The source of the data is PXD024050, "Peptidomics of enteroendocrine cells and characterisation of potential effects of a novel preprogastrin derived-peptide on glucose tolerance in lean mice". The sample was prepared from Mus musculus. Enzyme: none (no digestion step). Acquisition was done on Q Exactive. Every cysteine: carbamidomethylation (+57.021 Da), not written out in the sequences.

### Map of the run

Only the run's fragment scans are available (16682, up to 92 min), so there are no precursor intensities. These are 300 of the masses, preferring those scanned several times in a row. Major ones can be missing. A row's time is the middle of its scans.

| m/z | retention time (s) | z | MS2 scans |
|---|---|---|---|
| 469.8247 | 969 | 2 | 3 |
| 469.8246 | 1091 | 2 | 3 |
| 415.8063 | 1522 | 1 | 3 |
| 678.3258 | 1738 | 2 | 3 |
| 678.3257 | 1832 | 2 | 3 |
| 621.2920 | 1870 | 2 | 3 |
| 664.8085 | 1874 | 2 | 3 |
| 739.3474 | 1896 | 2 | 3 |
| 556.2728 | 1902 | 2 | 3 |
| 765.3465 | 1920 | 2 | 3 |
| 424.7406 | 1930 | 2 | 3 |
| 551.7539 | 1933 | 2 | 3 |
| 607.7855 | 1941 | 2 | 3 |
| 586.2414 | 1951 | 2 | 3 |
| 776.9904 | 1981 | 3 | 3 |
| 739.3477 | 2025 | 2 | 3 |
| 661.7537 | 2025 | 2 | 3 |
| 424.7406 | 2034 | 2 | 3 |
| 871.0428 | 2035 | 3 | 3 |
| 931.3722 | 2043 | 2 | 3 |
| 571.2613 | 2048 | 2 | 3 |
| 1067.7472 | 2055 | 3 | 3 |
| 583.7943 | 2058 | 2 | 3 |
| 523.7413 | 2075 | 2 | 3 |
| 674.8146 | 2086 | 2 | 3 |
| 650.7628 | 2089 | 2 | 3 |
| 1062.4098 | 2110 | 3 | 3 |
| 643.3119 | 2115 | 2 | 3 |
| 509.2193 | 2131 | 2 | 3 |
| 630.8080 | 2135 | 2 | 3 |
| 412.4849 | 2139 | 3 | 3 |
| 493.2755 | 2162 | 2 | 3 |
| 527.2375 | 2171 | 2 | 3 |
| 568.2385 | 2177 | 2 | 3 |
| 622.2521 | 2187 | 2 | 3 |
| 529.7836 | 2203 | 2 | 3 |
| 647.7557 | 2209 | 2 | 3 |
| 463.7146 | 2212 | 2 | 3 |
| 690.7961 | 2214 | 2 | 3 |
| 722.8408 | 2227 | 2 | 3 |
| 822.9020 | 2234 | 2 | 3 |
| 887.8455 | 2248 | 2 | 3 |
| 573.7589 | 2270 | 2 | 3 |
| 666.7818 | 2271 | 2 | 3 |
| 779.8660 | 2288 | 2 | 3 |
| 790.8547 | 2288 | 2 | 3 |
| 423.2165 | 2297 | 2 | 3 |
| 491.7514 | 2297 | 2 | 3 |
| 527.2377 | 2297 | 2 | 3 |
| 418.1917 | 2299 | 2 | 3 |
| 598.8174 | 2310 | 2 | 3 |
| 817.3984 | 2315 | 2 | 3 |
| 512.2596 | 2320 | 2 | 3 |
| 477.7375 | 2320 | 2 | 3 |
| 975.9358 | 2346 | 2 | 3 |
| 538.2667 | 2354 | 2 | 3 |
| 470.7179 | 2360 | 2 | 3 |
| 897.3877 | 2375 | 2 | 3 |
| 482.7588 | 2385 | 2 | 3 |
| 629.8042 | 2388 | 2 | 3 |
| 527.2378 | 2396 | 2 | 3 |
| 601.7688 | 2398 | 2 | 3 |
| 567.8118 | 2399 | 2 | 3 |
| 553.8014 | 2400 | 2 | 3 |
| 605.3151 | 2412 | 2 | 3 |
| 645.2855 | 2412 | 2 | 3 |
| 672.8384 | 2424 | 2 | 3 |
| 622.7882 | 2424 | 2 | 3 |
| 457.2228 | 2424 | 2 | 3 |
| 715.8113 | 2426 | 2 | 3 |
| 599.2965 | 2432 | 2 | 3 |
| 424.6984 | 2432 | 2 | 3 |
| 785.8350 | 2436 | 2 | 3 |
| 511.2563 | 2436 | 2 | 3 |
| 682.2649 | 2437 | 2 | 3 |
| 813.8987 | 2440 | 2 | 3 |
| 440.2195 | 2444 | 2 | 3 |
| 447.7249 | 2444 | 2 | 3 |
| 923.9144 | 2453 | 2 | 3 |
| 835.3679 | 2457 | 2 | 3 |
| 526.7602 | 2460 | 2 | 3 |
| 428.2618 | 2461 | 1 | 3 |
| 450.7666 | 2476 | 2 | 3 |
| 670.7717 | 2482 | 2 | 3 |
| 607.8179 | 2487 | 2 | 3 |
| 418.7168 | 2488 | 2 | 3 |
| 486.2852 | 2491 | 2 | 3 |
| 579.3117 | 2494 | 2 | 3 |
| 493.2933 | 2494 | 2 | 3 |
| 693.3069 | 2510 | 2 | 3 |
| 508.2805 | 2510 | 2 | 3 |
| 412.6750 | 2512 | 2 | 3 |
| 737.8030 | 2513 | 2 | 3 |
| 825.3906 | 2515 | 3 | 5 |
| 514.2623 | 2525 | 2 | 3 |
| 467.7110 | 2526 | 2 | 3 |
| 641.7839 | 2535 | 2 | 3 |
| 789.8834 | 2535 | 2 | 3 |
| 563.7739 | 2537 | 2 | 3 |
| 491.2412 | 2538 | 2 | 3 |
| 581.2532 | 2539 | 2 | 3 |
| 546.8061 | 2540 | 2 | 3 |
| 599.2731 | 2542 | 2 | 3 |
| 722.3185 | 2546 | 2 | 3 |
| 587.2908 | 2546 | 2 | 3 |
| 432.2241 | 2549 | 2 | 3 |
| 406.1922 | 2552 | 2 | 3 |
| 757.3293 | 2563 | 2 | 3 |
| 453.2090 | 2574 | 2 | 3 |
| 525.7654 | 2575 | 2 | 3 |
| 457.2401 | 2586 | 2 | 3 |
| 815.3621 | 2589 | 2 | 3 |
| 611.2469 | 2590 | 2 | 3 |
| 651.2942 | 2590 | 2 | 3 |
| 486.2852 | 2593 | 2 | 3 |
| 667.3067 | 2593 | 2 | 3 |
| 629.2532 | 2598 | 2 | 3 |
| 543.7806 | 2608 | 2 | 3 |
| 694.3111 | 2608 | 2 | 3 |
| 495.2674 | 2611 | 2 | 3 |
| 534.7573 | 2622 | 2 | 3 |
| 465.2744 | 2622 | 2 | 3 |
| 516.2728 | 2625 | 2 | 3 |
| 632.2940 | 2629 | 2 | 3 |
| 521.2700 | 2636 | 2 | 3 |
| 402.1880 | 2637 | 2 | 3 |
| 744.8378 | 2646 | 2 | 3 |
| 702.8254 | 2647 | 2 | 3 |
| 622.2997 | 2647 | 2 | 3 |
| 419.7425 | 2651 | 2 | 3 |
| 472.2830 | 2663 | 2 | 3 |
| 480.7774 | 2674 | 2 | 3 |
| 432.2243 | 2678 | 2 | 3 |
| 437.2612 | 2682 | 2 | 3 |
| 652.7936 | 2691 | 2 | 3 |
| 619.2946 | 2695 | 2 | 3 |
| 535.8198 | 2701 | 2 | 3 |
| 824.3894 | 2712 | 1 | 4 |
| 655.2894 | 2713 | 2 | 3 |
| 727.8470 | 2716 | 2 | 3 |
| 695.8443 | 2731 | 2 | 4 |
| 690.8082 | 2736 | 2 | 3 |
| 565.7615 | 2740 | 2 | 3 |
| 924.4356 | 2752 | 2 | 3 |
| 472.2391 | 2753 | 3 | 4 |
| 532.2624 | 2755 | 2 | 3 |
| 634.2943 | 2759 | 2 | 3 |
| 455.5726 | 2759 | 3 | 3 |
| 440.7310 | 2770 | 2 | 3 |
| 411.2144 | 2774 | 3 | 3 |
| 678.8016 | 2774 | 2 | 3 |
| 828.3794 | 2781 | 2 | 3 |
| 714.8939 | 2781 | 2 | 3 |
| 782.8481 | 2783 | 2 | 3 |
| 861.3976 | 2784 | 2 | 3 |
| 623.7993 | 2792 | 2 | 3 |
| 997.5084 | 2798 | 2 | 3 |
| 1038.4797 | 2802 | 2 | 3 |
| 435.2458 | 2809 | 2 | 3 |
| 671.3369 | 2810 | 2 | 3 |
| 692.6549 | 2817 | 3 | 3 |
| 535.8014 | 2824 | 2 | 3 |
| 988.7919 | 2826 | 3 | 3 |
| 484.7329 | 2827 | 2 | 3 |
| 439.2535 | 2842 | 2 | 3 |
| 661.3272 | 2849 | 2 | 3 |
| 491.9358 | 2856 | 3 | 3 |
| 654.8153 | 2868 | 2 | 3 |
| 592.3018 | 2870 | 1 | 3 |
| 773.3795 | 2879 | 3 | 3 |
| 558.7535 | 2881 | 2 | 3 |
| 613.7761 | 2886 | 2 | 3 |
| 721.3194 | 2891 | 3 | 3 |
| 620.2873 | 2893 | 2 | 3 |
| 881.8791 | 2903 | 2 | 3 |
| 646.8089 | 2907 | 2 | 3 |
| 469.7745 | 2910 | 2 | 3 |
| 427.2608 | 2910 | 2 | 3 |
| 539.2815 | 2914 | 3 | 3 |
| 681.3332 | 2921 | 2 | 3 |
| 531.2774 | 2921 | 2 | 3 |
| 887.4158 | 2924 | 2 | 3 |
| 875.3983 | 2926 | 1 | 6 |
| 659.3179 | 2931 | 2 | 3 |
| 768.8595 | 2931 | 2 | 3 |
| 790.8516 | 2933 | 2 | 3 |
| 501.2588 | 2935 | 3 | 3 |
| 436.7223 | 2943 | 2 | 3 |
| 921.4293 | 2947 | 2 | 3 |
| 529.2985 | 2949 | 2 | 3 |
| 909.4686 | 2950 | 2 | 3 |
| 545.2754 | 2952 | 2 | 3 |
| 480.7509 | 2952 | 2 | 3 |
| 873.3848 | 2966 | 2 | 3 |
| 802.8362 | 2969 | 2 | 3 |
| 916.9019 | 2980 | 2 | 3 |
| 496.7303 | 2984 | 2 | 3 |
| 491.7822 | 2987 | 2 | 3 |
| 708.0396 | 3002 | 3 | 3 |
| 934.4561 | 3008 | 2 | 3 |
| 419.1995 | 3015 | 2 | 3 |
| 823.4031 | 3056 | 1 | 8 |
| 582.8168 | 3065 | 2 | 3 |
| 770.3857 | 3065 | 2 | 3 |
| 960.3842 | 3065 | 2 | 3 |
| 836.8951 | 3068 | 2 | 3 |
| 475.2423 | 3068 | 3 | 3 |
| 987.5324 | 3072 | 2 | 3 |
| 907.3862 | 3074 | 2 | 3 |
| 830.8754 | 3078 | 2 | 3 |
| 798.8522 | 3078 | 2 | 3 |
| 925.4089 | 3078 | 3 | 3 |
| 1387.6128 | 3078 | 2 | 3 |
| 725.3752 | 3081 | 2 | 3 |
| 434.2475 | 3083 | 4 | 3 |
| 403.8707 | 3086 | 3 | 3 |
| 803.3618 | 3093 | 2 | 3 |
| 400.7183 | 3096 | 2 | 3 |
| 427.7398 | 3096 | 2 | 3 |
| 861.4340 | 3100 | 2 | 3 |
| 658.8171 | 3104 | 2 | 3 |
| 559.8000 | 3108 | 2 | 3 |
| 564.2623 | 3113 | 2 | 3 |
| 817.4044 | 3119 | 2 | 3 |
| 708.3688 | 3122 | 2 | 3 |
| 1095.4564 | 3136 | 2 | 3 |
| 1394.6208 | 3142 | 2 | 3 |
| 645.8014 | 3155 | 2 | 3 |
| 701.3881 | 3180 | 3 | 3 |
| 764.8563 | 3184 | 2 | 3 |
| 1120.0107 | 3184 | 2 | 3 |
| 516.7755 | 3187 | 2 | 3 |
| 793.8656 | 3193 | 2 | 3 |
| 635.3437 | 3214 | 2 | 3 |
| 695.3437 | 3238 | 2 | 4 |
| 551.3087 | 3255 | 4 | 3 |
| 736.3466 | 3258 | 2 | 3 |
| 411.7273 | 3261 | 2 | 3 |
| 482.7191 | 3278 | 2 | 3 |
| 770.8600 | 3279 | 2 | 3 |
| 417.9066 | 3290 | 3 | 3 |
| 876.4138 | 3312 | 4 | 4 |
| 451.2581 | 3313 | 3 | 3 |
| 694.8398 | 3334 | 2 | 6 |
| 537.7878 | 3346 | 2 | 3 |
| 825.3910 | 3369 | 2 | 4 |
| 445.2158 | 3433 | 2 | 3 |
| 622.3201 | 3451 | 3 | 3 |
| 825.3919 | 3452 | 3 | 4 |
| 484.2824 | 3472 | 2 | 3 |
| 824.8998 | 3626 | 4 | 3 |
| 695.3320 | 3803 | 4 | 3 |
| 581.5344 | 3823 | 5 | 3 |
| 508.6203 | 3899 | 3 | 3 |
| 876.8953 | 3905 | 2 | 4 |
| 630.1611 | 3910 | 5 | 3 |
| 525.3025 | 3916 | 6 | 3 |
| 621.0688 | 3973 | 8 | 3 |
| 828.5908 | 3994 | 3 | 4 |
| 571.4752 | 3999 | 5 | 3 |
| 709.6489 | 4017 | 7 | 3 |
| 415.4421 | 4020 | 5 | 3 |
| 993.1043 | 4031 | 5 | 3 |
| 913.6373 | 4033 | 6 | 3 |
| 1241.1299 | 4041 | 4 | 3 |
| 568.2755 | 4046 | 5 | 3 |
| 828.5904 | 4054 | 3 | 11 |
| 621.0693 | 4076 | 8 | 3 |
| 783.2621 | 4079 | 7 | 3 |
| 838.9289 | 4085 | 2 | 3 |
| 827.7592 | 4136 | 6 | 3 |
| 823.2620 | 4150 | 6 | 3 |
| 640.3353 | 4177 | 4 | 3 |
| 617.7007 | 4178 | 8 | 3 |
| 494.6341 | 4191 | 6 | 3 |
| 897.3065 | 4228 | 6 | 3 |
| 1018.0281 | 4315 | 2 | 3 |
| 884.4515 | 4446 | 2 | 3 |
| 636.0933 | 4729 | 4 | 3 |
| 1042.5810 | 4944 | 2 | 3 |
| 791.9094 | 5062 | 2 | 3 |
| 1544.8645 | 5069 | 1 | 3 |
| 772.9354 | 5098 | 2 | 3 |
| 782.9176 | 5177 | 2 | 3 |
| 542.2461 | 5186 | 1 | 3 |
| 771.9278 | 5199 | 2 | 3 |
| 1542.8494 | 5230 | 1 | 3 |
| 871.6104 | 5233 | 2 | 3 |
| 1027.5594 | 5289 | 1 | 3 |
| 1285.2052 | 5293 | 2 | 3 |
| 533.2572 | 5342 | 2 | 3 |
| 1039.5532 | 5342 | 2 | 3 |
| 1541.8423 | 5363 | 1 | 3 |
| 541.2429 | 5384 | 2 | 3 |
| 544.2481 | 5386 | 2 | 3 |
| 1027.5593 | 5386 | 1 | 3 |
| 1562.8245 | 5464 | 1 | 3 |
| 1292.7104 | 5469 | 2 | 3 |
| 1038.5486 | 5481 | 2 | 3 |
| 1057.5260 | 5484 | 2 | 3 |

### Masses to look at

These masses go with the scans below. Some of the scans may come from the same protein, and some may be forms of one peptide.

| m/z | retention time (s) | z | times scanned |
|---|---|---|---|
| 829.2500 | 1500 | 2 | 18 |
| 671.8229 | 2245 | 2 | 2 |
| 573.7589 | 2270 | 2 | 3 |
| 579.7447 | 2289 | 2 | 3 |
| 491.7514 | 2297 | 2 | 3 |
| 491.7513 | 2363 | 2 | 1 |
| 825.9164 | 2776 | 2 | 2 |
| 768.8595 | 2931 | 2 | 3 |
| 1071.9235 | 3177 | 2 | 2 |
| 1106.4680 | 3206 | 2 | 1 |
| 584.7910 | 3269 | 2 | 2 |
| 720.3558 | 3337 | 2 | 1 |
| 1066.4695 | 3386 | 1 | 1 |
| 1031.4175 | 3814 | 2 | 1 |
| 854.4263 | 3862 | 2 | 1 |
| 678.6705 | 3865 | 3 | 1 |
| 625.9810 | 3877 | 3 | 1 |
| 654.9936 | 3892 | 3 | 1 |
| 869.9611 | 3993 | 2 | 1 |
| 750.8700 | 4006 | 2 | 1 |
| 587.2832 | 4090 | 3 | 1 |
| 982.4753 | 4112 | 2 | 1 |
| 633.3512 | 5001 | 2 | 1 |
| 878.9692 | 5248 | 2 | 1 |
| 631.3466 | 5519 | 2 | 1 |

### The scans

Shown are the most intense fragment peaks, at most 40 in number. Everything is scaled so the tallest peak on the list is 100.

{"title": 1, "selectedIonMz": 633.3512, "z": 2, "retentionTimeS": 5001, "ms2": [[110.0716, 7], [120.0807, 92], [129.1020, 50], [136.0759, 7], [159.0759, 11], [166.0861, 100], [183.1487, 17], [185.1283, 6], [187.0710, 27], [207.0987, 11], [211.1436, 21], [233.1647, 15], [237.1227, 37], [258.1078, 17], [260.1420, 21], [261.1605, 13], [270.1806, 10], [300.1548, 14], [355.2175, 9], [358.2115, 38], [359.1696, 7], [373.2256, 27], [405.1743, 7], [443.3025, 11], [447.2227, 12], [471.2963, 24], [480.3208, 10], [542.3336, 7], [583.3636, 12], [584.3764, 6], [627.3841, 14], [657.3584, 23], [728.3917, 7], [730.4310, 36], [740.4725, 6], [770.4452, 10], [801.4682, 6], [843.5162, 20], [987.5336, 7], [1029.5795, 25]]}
Ions assigned:
- 166.0861: y1
- 237.1227: y2
- 260.1420: b2
- 373.2256: b3
- 583.3636: b5
- 730.4310: b6
- 843.5162: b7
- 1029.5795: b9
- 405.1743: y4-H2O
- 355.2175: b3-H2O
- 159.0759: internal-AD-CO
- 183.1487: internal-LP-CO
- 185.1283: internal-IA
- 187.0710: internal-AD
- 211.1436: internal-LP
- 233.1647: internal-IF-CO
- 258.1078: internal-ADA
- 261.1605: internal-IF
- 300.1548: internal-IAD
- 358.2115: internal-PIF
- 447.2227: internal-FIAD
- 471.2963: internal-LPIF
- 542.3336: internal-PIFIA
- 657.3584: internal-PIFIAD
- 120.0807: immonium F
Potential peptides: {"MKLPIFIADAF": "secure"}

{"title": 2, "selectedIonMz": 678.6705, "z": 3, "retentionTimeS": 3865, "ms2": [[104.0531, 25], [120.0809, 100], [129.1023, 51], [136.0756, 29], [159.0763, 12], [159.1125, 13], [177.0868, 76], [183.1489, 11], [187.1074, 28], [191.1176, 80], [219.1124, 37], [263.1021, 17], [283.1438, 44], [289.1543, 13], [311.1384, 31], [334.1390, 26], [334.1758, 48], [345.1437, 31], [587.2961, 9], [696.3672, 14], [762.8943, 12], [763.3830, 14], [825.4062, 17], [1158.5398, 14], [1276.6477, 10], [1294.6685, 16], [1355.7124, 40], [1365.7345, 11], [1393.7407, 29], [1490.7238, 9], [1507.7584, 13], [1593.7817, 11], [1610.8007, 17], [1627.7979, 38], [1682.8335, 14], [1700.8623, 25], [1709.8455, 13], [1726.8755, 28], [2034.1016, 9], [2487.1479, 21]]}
Ions assigned:
- 177.0868: y2
- 1490.7238: y13
- 1700.8623: y15
- 219.1124: b2
- 334.1390: b3
- 1158.5398: b10
- 1627.7979: b14
- 1726.8755: b15
- 159.0763: y2-H2O
- 1709.8455: b15-NH3
- 191.1176: a2
- 263.1021: internal-FD
- 696.3672: internal-PLKNQD
- 104.0531: immonium M
- 120.0809: immonium F
Potential peptides: {"AFDPLKNQDEINKNVMSA": "probable"}

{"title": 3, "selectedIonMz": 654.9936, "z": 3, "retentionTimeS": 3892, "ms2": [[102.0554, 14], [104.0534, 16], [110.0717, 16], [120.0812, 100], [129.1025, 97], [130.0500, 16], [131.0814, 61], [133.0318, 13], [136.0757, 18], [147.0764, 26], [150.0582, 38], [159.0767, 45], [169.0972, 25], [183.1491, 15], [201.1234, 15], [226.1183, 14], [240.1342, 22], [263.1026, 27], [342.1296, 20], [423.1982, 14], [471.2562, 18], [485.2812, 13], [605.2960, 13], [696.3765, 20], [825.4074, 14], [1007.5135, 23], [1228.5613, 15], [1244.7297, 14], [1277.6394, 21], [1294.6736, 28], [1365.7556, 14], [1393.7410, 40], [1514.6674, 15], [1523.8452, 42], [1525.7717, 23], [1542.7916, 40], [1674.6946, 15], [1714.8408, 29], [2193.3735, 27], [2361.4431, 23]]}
Ions assigned:
- 150.0582: y1
- 1542.7916: y13
- 159.0767: b2
- 1714.8408: b15
- 1525.7717: y13-NH3
- 131.0814: a2
- 102.0554: immonium E
- 104.0534: immonium M
- 120.0812: immonium F
Potential peptides: {"SAFDPLKNQDEINKNVM": "probable"}

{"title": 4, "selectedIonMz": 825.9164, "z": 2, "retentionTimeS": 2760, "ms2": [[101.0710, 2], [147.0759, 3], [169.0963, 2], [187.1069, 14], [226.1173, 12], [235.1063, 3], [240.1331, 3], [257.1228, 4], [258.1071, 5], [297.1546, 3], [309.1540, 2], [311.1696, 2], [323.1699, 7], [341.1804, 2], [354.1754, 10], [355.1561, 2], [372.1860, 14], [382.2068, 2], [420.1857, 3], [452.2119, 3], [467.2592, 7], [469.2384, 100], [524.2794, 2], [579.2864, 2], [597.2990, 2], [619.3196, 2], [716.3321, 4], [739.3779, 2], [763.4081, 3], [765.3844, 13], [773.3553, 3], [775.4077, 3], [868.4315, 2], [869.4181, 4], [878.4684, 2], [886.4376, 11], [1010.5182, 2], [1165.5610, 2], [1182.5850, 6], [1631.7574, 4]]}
Ions assigned:
- 147.0759: y1
- 372.1860: y3
- 469.2384: y4
- 597.2990: y5
- 765.3844: y7
- 878.4684: y8
- 235.1063: b2
- 420.1857: b4
- 773.3553: b7
- 886.4376: b8
- 1182.5850: b11
- 257.1228: y2-H2O
- 258.1071: y2-NH3
- 354.1754: y3-H2O
- 355.1561: y3-NH3
- 452.2119: y4-NH3
- 868.4315: b8-H2O
- 869.4181: b8-NH3
- 1165.5610: b11-NH3
- 169.0963: internal-PA
- 226.1173: internal-QP
- 297.1546: internal-PAQ
- 323.1699: internal-QPP
- 467.2592: internal-PQQL
- 619.3196: internal-PAQPPQ
- 101.0710: immonium Q
Potential peptides: {"FSGQPQQLPAQPPQQ": "secure"}

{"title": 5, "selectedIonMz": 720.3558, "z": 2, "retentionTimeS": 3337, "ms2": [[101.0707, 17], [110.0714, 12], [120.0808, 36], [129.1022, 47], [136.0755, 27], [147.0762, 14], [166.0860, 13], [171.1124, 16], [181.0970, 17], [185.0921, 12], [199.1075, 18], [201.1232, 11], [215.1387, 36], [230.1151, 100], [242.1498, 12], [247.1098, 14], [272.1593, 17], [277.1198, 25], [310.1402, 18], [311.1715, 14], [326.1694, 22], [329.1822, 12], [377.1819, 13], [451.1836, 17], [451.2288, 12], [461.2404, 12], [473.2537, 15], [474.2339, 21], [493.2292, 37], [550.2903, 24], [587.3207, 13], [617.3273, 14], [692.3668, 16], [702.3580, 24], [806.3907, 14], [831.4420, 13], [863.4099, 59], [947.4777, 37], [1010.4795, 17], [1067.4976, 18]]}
Ions assigned:
- 166.0860: y1
- 493.2292: y4
- 617.3273: b7
- 947.4777: b10
- 277.1198: y2-H2O
- 199.1075: b2-NH3
- 101.0707: immonium Q
- 120.0808: immonium F
Potential peptides: {"KSSGASVTTQPTEF": "uncertain"}

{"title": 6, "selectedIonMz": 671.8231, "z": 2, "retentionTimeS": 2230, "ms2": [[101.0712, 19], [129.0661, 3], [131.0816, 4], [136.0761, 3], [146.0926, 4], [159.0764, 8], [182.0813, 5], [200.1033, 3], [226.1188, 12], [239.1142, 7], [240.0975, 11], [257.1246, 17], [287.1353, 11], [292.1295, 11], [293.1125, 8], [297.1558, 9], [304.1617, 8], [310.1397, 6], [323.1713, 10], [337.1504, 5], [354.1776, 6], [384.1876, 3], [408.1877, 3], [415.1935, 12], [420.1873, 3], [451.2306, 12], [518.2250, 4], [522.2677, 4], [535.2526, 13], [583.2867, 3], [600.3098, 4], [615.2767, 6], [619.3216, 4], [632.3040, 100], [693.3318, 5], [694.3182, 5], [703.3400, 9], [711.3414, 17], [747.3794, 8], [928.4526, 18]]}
Ions assigned:
- 182.0813: y1
- 310.1397: y2
- 535.2526: y4
- 632.3040: y5
- 703.3400: y6
- 928.4526: y8
- 159.0764: b2
- 287.1353: b3
- 415.1935: b4
- 711.3414: b7
- 292.1295: y2-H2O
- 293.1125: y2-NH3
- 420.1873: y3-H2O
- 518.2250: y4-NH3
- 615.2767: y5-NH3
- 693.3318: b7-H2O
- 694.3182: b7-NH3
- 131.0816: a2
- 200.1033: internal-AQ
- 226.1188: internal-QP
- 257.1246: internal-QQ
- 297.1558: internal-PQA
- 323.1713: internal-PPQ
- 354.1776: internal-QQP
- 451.2306: internal-PPQQ
- 619.3216: internal-PQAPPQ
- 101.0712: immonium Q
- 136.0761: immonium Y
Potential peptides: {"SAQQPQAPPQQY": "secure"}

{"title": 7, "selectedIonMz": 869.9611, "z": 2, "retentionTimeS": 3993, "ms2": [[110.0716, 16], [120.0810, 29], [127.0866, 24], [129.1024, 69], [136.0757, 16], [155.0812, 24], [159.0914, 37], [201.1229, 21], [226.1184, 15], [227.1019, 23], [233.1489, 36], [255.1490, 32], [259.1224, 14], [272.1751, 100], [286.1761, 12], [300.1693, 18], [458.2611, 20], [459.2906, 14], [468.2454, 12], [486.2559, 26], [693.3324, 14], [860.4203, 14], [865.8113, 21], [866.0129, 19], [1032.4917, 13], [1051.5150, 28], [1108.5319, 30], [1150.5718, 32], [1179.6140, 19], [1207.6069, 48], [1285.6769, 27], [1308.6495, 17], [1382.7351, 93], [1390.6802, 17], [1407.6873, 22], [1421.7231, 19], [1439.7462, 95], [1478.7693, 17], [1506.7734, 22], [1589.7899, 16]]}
Ions assigned:
- 233.1489: y2
- 1285.6769: y12
- 1382.7351: y13
- 1439.7462: y14
- 300.1693: b2
- 1150.5718: b11
- 1407.6873: b13
- 1506.7734: b14
- 1421.7231: y14-H2O
- 1032.4917: b10-NH3
- 1390.6802: b13-NH3
- 1589.7899: b15-H2O
- 272.1751: a2
- 1478.7693: a14
- 127.0866: internal-GP-CO
- 155.0812: internal-GP
- 201.1229: internal-VT
- 458.2611: internal-VTKE
- 159.0914: immonium W
Potential peptides: {"WIGPPNNNGVTKEVTI": "probable"}

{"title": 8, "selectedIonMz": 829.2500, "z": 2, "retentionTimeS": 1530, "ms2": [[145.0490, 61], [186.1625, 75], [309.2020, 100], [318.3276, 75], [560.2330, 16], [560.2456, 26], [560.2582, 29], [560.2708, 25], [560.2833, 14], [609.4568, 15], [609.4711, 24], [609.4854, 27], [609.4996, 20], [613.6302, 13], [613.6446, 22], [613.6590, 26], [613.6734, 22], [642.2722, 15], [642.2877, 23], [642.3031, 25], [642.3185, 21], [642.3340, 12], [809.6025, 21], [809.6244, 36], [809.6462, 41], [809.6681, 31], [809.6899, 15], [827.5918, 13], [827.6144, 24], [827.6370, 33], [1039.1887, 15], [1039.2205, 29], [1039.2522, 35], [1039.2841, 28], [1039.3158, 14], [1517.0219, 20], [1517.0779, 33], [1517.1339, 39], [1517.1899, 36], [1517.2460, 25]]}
Ions assigned: none
Potential peptides: unassigned

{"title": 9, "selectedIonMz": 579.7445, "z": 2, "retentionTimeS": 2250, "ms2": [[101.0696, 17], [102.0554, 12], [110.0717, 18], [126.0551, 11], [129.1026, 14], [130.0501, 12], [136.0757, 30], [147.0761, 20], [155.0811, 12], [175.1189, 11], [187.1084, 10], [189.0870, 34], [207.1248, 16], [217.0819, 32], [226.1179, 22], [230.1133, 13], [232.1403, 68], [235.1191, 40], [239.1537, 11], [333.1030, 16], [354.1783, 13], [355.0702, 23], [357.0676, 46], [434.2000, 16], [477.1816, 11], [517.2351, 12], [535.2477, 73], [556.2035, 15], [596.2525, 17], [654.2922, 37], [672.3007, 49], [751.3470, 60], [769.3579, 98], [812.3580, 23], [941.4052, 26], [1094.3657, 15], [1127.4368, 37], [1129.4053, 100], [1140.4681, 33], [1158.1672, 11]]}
Ions assigned:
- 175.1189: y1
- 232.1403: y2
- 434.2000: y4
- 535.2477: y5
- 672.3007: y6
- 769.3579: y7
- 517.2351: y5-H2O
- 654.2922: y6-H2O
- 751.3470: y7-H2O
- 189.0870: internal-TS
- 207.1248: internal-PH-CO
- 235.1191: internal-PH
- 101.0696: immonium Q
- 110.0717: immonium H
- 136.0757: immonium Y
Potential peptides: {"[Gln->pyro-Glu]-QYDPHTSDGR": "secure"}

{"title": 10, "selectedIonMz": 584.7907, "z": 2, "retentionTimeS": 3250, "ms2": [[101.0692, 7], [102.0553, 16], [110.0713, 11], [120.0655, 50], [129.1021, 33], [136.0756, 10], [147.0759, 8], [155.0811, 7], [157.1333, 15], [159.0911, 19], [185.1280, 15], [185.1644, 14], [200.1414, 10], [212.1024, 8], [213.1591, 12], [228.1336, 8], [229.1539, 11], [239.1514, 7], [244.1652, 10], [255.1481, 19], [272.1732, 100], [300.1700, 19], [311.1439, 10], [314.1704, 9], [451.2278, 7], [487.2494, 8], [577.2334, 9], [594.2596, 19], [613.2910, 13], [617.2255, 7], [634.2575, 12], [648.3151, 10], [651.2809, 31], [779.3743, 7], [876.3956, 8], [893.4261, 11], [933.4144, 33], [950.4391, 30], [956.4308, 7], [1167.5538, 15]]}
Ions assigned:
- 120.0655: y1
- 300.1700: b2
- 779.3743: b7
- 893.4261: b8
- 950.4391: b9
- 102.0553: y1-H2O
- 648.3151: b6-NH3
- 876.3956: b8-NH3
- 933.4144: b9-NH3
- 272.1732: a2
- 155.0811: internal-GP
- 212.1024: internal-PN
- 594.2596: internal-PPNNNG
- 159.0911: immonium W
Potential peptides: {"WIGPPNNNGVT": "secure"}

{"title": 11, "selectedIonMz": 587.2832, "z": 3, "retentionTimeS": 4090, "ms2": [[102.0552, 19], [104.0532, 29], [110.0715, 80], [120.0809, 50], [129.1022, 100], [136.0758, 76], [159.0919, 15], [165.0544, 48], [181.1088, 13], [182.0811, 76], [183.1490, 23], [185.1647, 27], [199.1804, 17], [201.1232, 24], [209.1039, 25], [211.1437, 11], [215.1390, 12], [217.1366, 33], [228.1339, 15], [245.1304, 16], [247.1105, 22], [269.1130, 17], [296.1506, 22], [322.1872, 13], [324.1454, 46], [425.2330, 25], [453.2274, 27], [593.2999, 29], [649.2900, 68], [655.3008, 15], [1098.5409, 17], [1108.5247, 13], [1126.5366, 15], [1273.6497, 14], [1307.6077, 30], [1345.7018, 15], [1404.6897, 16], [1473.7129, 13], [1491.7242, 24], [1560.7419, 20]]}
Ions assigned:
- 182.0811: y1
- 269.1130: y2
- 1307.6077: y11
- 245.1304: b2
- 453.2274: b4
- 1273.6497: b11
- 1404.6897: b12
- 1491.7242: b13
- 1473.7129: b13-H2O
- 1560.7419: b14-H2O
- 217.1366: a2
- 425.2330: a4
- 181.1088: internal-AH-CO
- 209.1039: internal-AH
- 322.1872: internal-LAH
- 104.0532: immonium M
- 110.0715: immonium H
- 120.0809: immonium F
- 136.0758: immonium Y
Potential peptides: {"MLAHPYGFTRVMSSY": "probable"}

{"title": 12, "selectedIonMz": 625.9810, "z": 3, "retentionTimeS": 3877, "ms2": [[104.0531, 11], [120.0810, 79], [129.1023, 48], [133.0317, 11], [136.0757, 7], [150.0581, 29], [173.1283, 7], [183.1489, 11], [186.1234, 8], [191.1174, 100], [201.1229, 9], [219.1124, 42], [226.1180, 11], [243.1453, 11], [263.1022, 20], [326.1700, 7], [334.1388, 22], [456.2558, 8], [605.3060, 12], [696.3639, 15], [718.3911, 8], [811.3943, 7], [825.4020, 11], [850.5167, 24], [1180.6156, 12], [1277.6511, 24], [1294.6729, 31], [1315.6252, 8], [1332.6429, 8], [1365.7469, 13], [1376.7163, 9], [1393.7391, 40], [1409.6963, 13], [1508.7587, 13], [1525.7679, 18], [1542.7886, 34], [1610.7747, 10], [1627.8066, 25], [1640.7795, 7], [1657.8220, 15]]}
Relative to scan 3, this peptide measures about 87.04 Da lighter. The peaks in common include scan 3's y1 and y13. Moved by the same mass: scan 3's b15 to 1627.8066 (b14 here).
Ions assigned:
- 150.0581: y1
- 605.3060: y5
- 718.3911: y6
- 1542.7886: y13
- 1657.8220: y14
- 219.1124: b2
- 334.1388: b3
- 1627.8066: b14
- 1315.6252: y11-NH3
- 1525.7679: y13-NH3
- 1640.7795: y14-NH3
- 1610.7747: b14-NH3
- 191.1174: a2
- 243.1453: internal-KN
- 263.1022: internal-FD
- 326.1700: internal-DPL
- 456.2558: internal-NKNV
- 696.3639: internal-PLKNQD
- 104.0531: immonium M
- 120.0810: immonium F
Potential peptides: {"AFDPLKNQDEINKNVM": "probable"}

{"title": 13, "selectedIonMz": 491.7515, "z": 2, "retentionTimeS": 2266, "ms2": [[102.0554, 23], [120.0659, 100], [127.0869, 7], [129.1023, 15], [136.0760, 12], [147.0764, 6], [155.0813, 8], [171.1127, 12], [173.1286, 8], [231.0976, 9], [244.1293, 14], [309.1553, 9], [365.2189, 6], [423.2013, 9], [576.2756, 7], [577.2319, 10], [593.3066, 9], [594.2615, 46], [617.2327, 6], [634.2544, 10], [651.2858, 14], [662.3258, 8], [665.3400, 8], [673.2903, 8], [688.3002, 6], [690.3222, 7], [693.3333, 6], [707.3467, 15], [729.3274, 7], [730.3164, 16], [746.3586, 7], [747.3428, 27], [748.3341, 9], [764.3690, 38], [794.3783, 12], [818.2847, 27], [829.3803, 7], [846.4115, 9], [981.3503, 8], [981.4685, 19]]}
Against scan 10, this peptide measures about 186.08 Da lighter. The peaks in common include scan 10's y1. Moved by the same mass: that scan's b7 to 593.3066 (b6 here), b8 to 707.3467 (b7 here), b9 to 764.3690 (b8 here).
Ions assigned:
- 120.0659: y1
- 171.1127: b2
- 365.2189: b4
- 593.3066: b6
- 707.3467: b7
- 764.3690: b8
- 102.0554: y1-H2O
- 794.3783: y8-H2O
- 576.2756: b6-NH3
- 690.3222: b7-NH3
- 746.3586: b8-H2O
- 747.3428: b8-NH3
- 846.4115: b9-NH3
- 127.0869: internal-GP-CO
- 155.0813: internal-GP
- 309.1553: internal-PPN
- 423.2013: internal-PPNN
- 594.2615: internal-PPNNNG
Potential peptides: {"IGPPNNNGVT": "probable"}

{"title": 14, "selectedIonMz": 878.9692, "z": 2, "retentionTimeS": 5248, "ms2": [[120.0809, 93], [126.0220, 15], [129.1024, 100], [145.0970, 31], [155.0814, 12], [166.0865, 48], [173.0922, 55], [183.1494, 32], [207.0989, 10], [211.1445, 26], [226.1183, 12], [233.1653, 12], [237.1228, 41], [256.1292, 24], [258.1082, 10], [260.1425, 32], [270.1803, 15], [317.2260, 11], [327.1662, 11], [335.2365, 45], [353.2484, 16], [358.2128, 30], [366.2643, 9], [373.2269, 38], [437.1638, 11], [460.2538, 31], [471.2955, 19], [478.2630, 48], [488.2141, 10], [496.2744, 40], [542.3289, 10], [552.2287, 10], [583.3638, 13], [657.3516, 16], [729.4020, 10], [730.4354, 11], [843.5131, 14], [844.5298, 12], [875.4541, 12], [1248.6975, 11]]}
Compared with scan 1, the neutral mass is about 491.24 Da heavier. The peaks in common include scan 1's b2, b3, b5, b6, b7, y1 and y2.
Ions assigned:
- 166.0865: y1
- 237.1228: y2
- 260.1425: b2
- 373.2269: b3
- 583.3638: b5
- 730.4354: b6
- 843.5131: b7
- 258.1082: internal-ADA
- 358.2128: internal-PIF
- 471.2955: internal-LPIF
- 120.0809: immonium F
Potential peptides: {"MKLPIFIADAFTATAF": "probable"}

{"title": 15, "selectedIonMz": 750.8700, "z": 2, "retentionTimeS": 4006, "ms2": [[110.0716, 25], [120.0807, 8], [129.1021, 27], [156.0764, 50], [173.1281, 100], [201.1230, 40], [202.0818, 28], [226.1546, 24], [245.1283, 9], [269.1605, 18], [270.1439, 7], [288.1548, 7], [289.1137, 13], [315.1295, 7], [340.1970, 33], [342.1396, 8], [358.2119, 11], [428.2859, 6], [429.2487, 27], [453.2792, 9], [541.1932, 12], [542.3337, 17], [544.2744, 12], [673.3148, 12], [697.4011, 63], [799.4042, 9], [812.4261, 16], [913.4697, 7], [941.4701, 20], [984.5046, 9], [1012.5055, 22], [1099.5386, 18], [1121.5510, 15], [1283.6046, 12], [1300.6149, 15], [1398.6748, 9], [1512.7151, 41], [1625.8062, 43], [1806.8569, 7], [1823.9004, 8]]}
Ions assigned:
- 156.0764: y1
- 269.1605: y2
- 340.1970: y3
- 453.2792: y4
- 697.4011: y6
- 812.4261: y7
- 941.4701: y8
- 1012.5055: y9
- 1099.5386: y10
- 1300.6149: y12
- 201.1230: b2
- 288.1548: b3
- 270.1439: b3-H2O
- 173.1281: a2
- 202.0818: internal-SN
- 245.1283: internal-PF
- 289.1137: internal-SNS
- 358.2119: internal-PFI
- 429.2487: internal-PFIA
- 542.3337: internal-PFIAI
- 110.0716: immonium H
- 120.0807: immonium F
Potential peptides: {"SISNSAEDPFIAIH": "secure"}
Probable second peptide in the scan: RSLLEGQEAHYNNLPTPKAI, charge 3, m/z 751.07; its peaks: y4 428.2859, b8 913.4697, b9 984.5046, b12 1398.6748, b13 1512.7151, b14 1625.8062, b16 1823.9004

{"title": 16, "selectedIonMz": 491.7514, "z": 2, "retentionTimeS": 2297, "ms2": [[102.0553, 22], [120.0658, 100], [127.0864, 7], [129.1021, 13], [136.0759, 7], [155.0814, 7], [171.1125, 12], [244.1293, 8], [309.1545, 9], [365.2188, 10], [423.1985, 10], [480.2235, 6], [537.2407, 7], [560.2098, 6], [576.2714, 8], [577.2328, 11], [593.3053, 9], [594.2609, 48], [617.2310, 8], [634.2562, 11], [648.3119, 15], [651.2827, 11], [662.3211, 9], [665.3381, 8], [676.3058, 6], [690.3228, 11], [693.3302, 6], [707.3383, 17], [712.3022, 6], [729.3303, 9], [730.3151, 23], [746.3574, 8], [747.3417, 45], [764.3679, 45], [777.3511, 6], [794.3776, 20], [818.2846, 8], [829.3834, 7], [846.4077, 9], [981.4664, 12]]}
The same precursor as scan 13. Recurring here: scan 13's b2, b4, b6, b8 and y1.
Ions assigned:
- 120.0658: y1
- 171.1125: b2
- 365.2188: b4
- 593.3053: b6
- 764.3679: b8
- 102.0553: y1-H2O
- 794.3776: y8-H2O
- 576.2714: b6-NH3
- 690.3228: b7-NH3
- 746.3574: b8-H2O
- 747.3417: b8-NH3
- 846.4077: b9-NH3
- 127.0864: internal-GP-CO
- 155.0814: internal-GP
- 309.1545: internal-PPN
- 423.1985: internal-PPNN
- 537.2407: internal-PPNNN
- 594.2609: internal-PPNNNG
Potential peptides: {"IGPPNNNGVT": "secure"}

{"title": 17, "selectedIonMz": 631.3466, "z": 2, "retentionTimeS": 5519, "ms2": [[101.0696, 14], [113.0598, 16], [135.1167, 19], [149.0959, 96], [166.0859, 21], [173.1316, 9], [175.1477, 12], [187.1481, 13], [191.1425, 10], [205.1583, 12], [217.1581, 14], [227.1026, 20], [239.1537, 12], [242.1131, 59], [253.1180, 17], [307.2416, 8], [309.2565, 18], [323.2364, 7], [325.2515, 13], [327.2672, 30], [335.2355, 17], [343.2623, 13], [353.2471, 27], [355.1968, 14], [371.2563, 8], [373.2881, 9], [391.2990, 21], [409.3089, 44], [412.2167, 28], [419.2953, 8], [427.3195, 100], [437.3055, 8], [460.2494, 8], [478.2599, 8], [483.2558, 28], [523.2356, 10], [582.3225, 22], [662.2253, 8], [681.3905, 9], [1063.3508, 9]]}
Ions assigned:
- 166.0859: y1
- 253.1180: y2
- 242.1131: b2
- 355.1968: b3
- 412.2167: b4
- 483.2558: b5
- 582.3225: b6
- 681.3905: b7
- 101.0696: immonium Q
Potential peptides: {"[Acetyl]-AQLGAVVAVASSF": "secure"}

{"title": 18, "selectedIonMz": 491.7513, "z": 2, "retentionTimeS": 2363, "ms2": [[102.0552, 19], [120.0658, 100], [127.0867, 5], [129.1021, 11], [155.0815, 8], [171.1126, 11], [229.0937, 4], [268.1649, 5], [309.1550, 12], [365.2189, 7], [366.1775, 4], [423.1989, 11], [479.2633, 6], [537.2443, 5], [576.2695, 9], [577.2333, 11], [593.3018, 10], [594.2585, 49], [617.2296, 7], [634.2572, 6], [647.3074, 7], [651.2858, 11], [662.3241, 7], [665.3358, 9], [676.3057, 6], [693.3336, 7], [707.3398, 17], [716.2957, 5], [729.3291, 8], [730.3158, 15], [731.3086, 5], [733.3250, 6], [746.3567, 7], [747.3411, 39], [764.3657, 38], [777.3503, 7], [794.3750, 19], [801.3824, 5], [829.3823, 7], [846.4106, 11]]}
The same precursor as scan 16. The peaks in common include that scan's b2, b4, b6, b8 and y1.
Ions assigned:
- 120.0658: y1
- 171.1126: b2
- 268.1649: b3
- 365.2189: b4
- 479.2633: b5
- 593.3018: b6
- 707.3398: b7
- 764.3657: b8
- 102.0552: y1-H2O
- 794.3750: y8-H2O
- 576.2695: b6-NH3
- 746.3567: b8-H2O
- 747.3411: b8-NH3
- 846.4106: b9-NH3
- 127.0867: internal-GP-CO
- 155.0815: internal-GP
- 229.0937: internal-NN
- 309.1550: internal-PPN
- 366.1775: internal-GPPN
- 423.1989: internal-PPNN
- 537.2443: internal-PPNNN
- 594.2585: internal-PPNNNG
Potential peptides: {"IGPPNNNGVT": "secure"}

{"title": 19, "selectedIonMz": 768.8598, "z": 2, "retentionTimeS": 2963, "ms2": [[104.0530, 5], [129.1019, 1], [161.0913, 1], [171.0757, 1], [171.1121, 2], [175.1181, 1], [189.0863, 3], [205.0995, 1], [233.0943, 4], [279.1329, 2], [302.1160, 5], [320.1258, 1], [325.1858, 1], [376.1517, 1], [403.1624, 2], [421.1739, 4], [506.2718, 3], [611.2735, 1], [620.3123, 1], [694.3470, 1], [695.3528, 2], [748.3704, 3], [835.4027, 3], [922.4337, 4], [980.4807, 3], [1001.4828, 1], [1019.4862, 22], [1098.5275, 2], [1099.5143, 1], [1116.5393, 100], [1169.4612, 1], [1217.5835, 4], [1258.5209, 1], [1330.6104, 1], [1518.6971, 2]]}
Ions assigned:
- 175.1181: y1
- 506.2718: y4
- 620.3123: y5
- 748.3704: y7
- 835.4027: y8
- 922.4337: y9
- 1019.4862: y10
- 1116.5393: y11
- 1217.5835: y12
- 189.0863: b2
- 320.1258: b3
- 421.1739: b4
- 1001.4828: y10-H2O
- 1098.5275: y11-H2O
- 1099.5143: y11-NH3
- 1330.6104: y13-H2O
- 171.0757: b2-H2O
- 302.1160: b3-H2O
- 403.1624: b4-H2O
- 161.0913: a2
- 205.0995: internal-TM-CO
- 233.0943: internal-TM
- 104.0530: immonium M
Potential peptides: {"STMTPPSSGANPYAR": "secure"}

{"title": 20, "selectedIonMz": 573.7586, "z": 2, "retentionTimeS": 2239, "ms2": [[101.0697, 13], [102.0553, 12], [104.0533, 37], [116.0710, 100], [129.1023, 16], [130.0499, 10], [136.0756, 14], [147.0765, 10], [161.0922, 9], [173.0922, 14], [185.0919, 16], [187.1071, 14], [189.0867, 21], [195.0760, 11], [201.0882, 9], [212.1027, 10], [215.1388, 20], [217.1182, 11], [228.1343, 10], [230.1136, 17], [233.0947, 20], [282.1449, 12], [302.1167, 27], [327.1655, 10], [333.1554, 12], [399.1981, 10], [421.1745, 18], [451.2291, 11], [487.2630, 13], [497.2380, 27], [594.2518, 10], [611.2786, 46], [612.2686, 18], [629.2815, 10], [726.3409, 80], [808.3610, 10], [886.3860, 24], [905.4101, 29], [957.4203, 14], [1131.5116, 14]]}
Compared with scan 19, this peptide measures about 390.20 Da lighter. Recurring here: that scan's b2 and b4. Shifted by that mass: scan 19's y4 to 116.0710 (y1 here), y5 to 230.1136 (y2 here), y11 to 726.3409 (y8 here).
Ions assigned:
- 116.0710: y1
- 230.1136: y2
- 726.3409: y8
- 189.0867: b2
- 421.1745: b4
- 212.1027: y2-H2O
- 611.2786: y7-H2O
- 302.1167: b3-H2O
- 161.0922: a2
- 185.0919: internal-PS
- 233.0947: internal-TM
- 282.1449: internal-PPS
- 497.2380: internal-PPSSGA
- 104.0533: immonium M
Potential peptides: {"STMTPPSSGANP": "probable"}

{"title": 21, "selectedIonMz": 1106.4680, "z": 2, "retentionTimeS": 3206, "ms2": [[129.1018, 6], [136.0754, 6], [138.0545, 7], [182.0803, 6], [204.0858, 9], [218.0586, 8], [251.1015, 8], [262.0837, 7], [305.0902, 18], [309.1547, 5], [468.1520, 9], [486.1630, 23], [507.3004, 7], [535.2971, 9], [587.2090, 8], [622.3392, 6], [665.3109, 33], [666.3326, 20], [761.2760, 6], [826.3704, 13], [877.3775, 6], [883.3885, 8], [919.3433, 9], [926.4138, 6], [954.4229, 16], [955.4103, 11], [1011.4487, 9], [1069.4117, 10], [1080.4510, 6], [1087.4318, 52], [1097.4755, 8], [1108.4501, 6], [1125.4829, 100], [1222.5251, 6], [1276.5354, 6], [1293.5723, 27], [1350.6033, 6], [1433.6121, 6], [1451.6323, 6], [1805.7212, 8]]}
Ions assigned:
- 182.0803: y1
- 486.1630: y4
- 587.2090: y5
- 761.2760: y7
- 919.3433: y9
- 1087.4318: y11
- 535.2971: b5
- 666.3326: b6
- 826.3704: b7
- 883.3885: b8
- 954.4229: b9
- 1011.4487: b10
- 1125.4829: b11
- 1222.5251: b12
- 1293.5723: b13
- 1350.6033: b14
- 1451.6323: b15
- 251.1015: y2-H2O
- 468.1520: y4-H2O
- 1069.4117: y11-H2O
- 1108.4501: b11-NH3
- 1276.5354: b13-NH3
- 507.3004: a5
- 1097.4755: precursor-H2O^2
- 218.0586: internal-CG
- 262.0837: internal-TC
- 305.0902: internal-CGS
- 136.0754: immonium Y
Potential peptides: {"AVINHMCGAGNPAGTSSTCGSY": "secure"}

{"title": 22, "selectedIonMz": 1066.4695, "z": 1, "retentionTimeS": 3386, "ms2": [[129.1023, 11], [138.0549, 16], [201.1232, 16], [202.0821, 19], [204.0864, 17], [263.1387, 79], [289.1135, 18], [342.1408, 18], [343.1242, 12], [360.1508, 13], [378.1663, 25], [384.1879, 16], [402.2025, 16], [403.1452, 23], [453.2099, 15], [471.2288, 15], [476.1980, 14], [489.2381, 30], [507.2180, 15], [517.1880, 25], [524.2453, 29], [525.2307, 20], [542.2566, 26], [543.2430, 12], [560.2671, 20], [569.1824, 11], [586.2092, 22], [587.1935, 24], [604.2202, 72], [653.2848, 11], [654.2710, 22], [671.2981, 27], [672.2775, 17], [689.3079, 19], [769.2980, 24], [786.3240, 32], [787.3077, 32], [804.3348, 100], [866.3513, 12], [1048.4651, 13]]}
Relative to scan 15, this peptide measures about 434.26 Da lighter. Shared peaks include scan 15's b2. Shifted by that mass: scan 15's y6 to 263.1387 (y2 here), y7 to 378.1663 (y3 here), y12 to 866.3513 (y8 here).
Ions assigned:
- 263.1387: y2
- 378.1663: y3
- 866.3513: y8
- 201.1232: b2
- 402.2025: b4
- 560.2671: b6
- 689.3079: b7
- 804.3348: b8
- 542.2566: b6-H2O
- 543.2430: b6-NH3
- 671.2981: b7-H2O
- 672.2775: b7-NH3
- 786.3240: b8-H2O
- 787.3077: b8-NH3
- 1048.4651: precursor-H2O
- 202.0821: internal-SN
- 289.1135: internal-SNS
- 360.1508: internal-SNSA
- 403.1452: internal-SAED
Potential peptides: {"SISNSAEDPF": "secure"}

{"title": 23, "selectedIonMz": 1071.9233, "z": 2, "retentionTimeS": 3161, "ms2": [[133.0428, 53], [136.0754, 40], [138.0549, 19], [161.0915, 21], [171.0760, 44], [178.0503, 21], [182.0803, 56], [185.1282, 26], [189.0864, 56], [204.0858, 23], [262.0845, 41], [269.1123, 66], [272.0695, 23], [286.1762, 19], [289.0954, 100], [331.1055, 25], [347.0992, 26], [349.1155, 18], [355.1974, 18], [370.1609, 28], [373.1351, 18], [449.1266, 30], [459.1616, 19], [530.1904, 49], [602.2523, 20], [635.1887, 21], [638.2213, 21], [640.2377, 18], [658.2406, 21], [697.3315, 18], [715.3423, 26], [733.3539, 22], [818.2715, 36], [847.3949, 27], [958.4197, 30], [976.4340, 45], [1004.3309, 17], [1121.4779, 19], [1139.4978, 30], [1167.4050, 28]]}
Ions assigned:
- 182.0803: y1
- 269.1123: y2
- 370.1609: y3
- 530.1904: y4
- 658.2406: y5
- 818.2715: y6
- 1004.3309: y8
- 1167.4050: y9
- 185.1282: b2
- 286.1762: b3
- 733.3539: b7
- 847.3949: b8
- 976.4340: b9
- 1139.4978: b10
- 640.2377: y5-H2O
- 355.1974: b4-H2O
- 602.2523: b6-H2O
- 715.3423: b7-H2O
- 958.4197: b9-H2O
- 1121.4779: b10-H2O
- 161.0915: internal-TS-CO
- 171.0760: internal-TS-H2O
- 189.0864: internal-TS
- 262.0845: internal-CT
- 289.0954: internal-CQ
- 331.1055: internal-TSC-H2O
- 347.0992: internal-GEC
- 349.1155: internal-TSC
- 449.1266: internal-CQC
- 133.0428: immonium C(cam)
- 136.0754: immonium Y
Potential peptides: {"LATSCSLNEYGECQCTSY": "secure"}

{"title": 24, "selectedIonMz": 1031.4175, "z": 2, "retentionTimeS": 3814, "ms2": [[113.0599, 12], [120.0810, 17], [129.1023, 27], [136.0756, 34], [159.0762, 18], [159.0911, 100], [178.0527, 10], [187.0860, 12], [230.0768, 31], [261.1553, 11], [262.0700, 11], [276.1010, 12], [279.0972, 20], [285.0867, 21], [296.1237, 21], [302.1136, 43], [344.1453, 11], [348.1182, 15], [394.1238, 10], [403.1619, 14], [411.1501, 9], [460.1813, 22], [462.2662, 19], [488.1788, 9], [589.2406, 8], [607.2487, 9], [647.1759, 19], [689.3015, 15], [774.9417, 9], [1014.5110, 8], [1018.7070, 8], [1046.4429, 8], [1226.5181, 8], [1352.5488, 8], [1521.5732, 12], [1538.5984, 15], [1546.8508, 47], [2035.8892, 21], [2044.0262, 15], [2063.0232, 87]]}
Ions assigned:
- 296.1237: y2
- 411.1501: y3
- 1226.5181: y10
- 159.0762: b2
- 460.1813: b4
- 607.2487: b5
- 1352.5488: b11
- 1538.5984: b13
- 279.0972: y2-NH3
- 394.1238: y3-NH3
- 589.2406: b5-H2O
- 1521.5732: b13-NH3
- 120.0810: immonium F
- 136.0756: immonium Y
- 159.0911: immonium W
Potential peptides: {"SAWDFNDNKCNGEIDNY": "secure"}

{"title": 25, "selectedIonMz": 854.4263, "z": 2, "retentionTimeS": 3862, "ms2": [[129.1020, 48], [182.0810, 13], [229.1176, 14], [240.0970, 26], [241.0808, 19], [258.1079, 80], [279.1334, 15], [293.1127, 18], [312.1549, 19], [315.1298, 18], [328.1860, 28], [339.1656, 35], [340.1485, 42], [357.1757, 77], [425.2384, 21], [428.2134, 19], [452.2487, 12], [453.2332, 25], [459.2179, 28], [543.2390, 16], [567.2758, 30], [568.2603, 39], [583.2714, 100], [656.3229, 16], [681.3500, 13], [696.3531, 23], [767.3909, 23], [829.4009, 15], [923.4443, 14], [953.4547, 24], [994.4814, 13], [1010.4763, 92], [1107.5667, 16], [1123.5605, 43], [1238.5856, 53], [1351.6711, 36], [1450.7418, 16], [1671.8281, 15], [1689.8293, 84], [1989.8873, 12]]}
Ions assigned:
- 182.0810: y1
- 583.2714: y5
- 696.3531: y6
- 767.3909: y7
- 953.4547: y9
- 1010.4763: y10
- 1123.5605: y11
- 1238.5856: y12
- 1351.6711: y13
- 1450.7418: y14
- 258.1079: b2
- 357.1757: b3
- 293.1127: y2-H2O
- 240.0970: b2-H2O
- 241.0808: b2-NH3
- 339.1656: b3-H2O
- 340.1485: b3-NH3
- 452.2487: b4-H2O
- 453.2332: b4-NH3
- 567.2758: b5-H2O
- 568.2603: b5-NH3
- 681.3500: b6-NH3
- 923.4443: b9-H2O
- 994.4814: b10-H2O
- 1107.5667: b11-H2O
- 229.1176: internal-EV
- 315.1298: internal-GGEA
- 328.1860: internal-VID
Potential peptides: {"QEVIDLGGEAIKGSEY": "secure"}

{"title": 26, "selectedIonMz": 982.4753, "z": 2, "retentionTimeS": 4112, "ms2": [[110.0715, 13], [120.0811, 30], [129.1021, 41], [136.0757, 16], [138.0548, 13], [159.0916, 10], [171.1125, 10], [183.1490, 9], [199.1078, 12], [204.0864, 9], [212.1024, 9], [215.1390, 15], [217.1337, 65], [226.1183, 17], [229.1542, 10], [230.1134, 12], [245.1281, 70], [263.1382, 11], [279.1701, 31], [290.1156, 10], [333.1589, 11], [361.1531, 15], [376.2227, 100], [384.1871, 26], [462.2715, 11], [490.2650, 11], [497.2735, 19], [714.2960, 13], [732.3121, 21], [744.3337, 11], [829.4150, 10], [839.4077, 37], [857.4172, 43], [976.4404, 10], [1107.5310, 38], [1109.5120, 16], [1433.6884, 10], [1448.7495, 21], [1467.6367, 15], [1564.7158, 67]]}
Ions assigned:
- 279.1701: y2
- 376.2227: y3
- 490.2650: y4
- 1107.5310: y11
- 290.1156: b3
- 361.1531: b4
- 744.3337: b8
- 857.4172: b9
- 839.4077: b9-H2O
- 333.1589: a4
- 212.1024: internal-TGA-H2O
- 226.1183: internal-GAP
- 230.1134: internal-TGA
- 384.1871: internal-PTGQ
- 497.2735: internal-PTGQL
- 120.0811: immonium F
Potential peptides: {"MTGAPTGQLPTGSSSTNPFL": "probable"}

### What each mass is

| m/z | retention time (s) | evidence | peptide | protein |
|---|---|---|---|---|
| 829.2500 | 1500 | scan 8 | unknown | - |
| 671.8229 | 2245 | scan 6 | SAQQPQAPPQQY | Tfg |
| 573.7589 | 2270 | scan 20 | STMTPPSSGANP | Tfg |
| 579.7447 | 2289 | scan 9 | [Gln->pyro-Glu]-QYDPHTSDGR | Amy2a5 |
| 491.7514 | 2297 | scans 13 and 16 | IGPPNNNGVT | Amy2a5 |
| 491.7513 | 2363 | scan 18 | IGPPNNNGVT | Amy2a5 |
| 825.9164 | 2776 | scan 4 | FSGQPQQLPAQPPQQ | Tfg |
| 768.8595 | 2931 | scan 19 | STMTPPSSGANPYAR | Tfg |
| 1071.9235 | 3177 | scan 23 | LATSCSLNEYGECQCTSY | Epcam |
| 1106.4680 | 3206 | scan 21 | AVINHMCGAGNPAGTSSTCGSY | Amy2a5 |
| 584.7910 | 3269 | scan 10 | WIGPPNNNGVT | Amy2a5 |
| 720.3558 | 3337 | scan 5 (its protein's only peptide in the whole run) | KSSGASVTTQPTEF (uncertain) | Poldip3, if the peptide is right (rests on one peptide) |
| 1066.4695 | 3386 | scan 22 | SISNSAEDPF | Amy2a5 (or a close relative) |
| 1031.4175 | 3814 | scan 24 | SAWDFNDNKCNGEIDNY | Amy2a5 |
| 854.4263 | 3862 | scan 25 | QEVIDLGGEAIKGSEY | Amy2a5 |
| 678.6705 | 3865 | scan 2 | AFDPLKNQDEINKNVMSA | Tfg |
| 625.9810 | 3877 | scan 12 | AFDPLKNQDEINKNVM | Tfg |
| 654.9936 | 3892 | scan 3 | SAFDPLKNQDEINKNVM | Tfg |
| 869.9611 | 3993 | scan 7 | WIGPPNNNGVTKEVTI | Amy2a5 |
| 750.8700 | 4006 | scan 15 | SISNSAEDPFIAIH | Amy2a5 (or a close relative) |
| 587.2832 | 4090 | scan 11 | MLAHPYGFTRVMSSY | Amy2a5 (or a close relative) |
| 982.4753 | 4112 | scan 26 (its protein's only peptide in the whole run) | MTGAPTGQLPTGSSSTNPFL | Agfg1 (rests on one peptide) |
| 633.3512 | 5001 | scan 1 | MKLPIFIADAF | Pbld1 (or a close relative) |
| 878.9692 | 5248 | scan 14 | MKLPIFIADAFTATAF | Pbld1 (or a close relative) |
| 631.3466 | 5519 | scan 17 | [Acetyl]-AQLGAVVAVASSF | Erlin2 |

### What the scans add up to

- Scans 1 and 14: 2 peptides of Phenazine biosynthesis-like domain-containing protein 1 (Pbld1, Q9DCG6). These scans cover residues 1-16 of its 288 residues. Each could also come from a close relative.
- Scans 2, 3, 4, 6, 12, 19 and 20: 7 peptides of TFG protein (Tfg, Q9Z1A1). These scans cover residues 167-185, 254-265, 301-315 and 366-380 of its 397 residues.
- Scans 7, 9, 10, 11, 13, 15, 16, 18, 21, 22, 24 and 25: 10 peptides of Pancreatic alpha-amylase 2a5 (Amy2a5, P00688). These scans cover residues 16-25, 112-133, 147-163, 244-259, 340-354, 369-384 and 490-503 of its 508 residues. 3 of the peptides could also come from a close relative.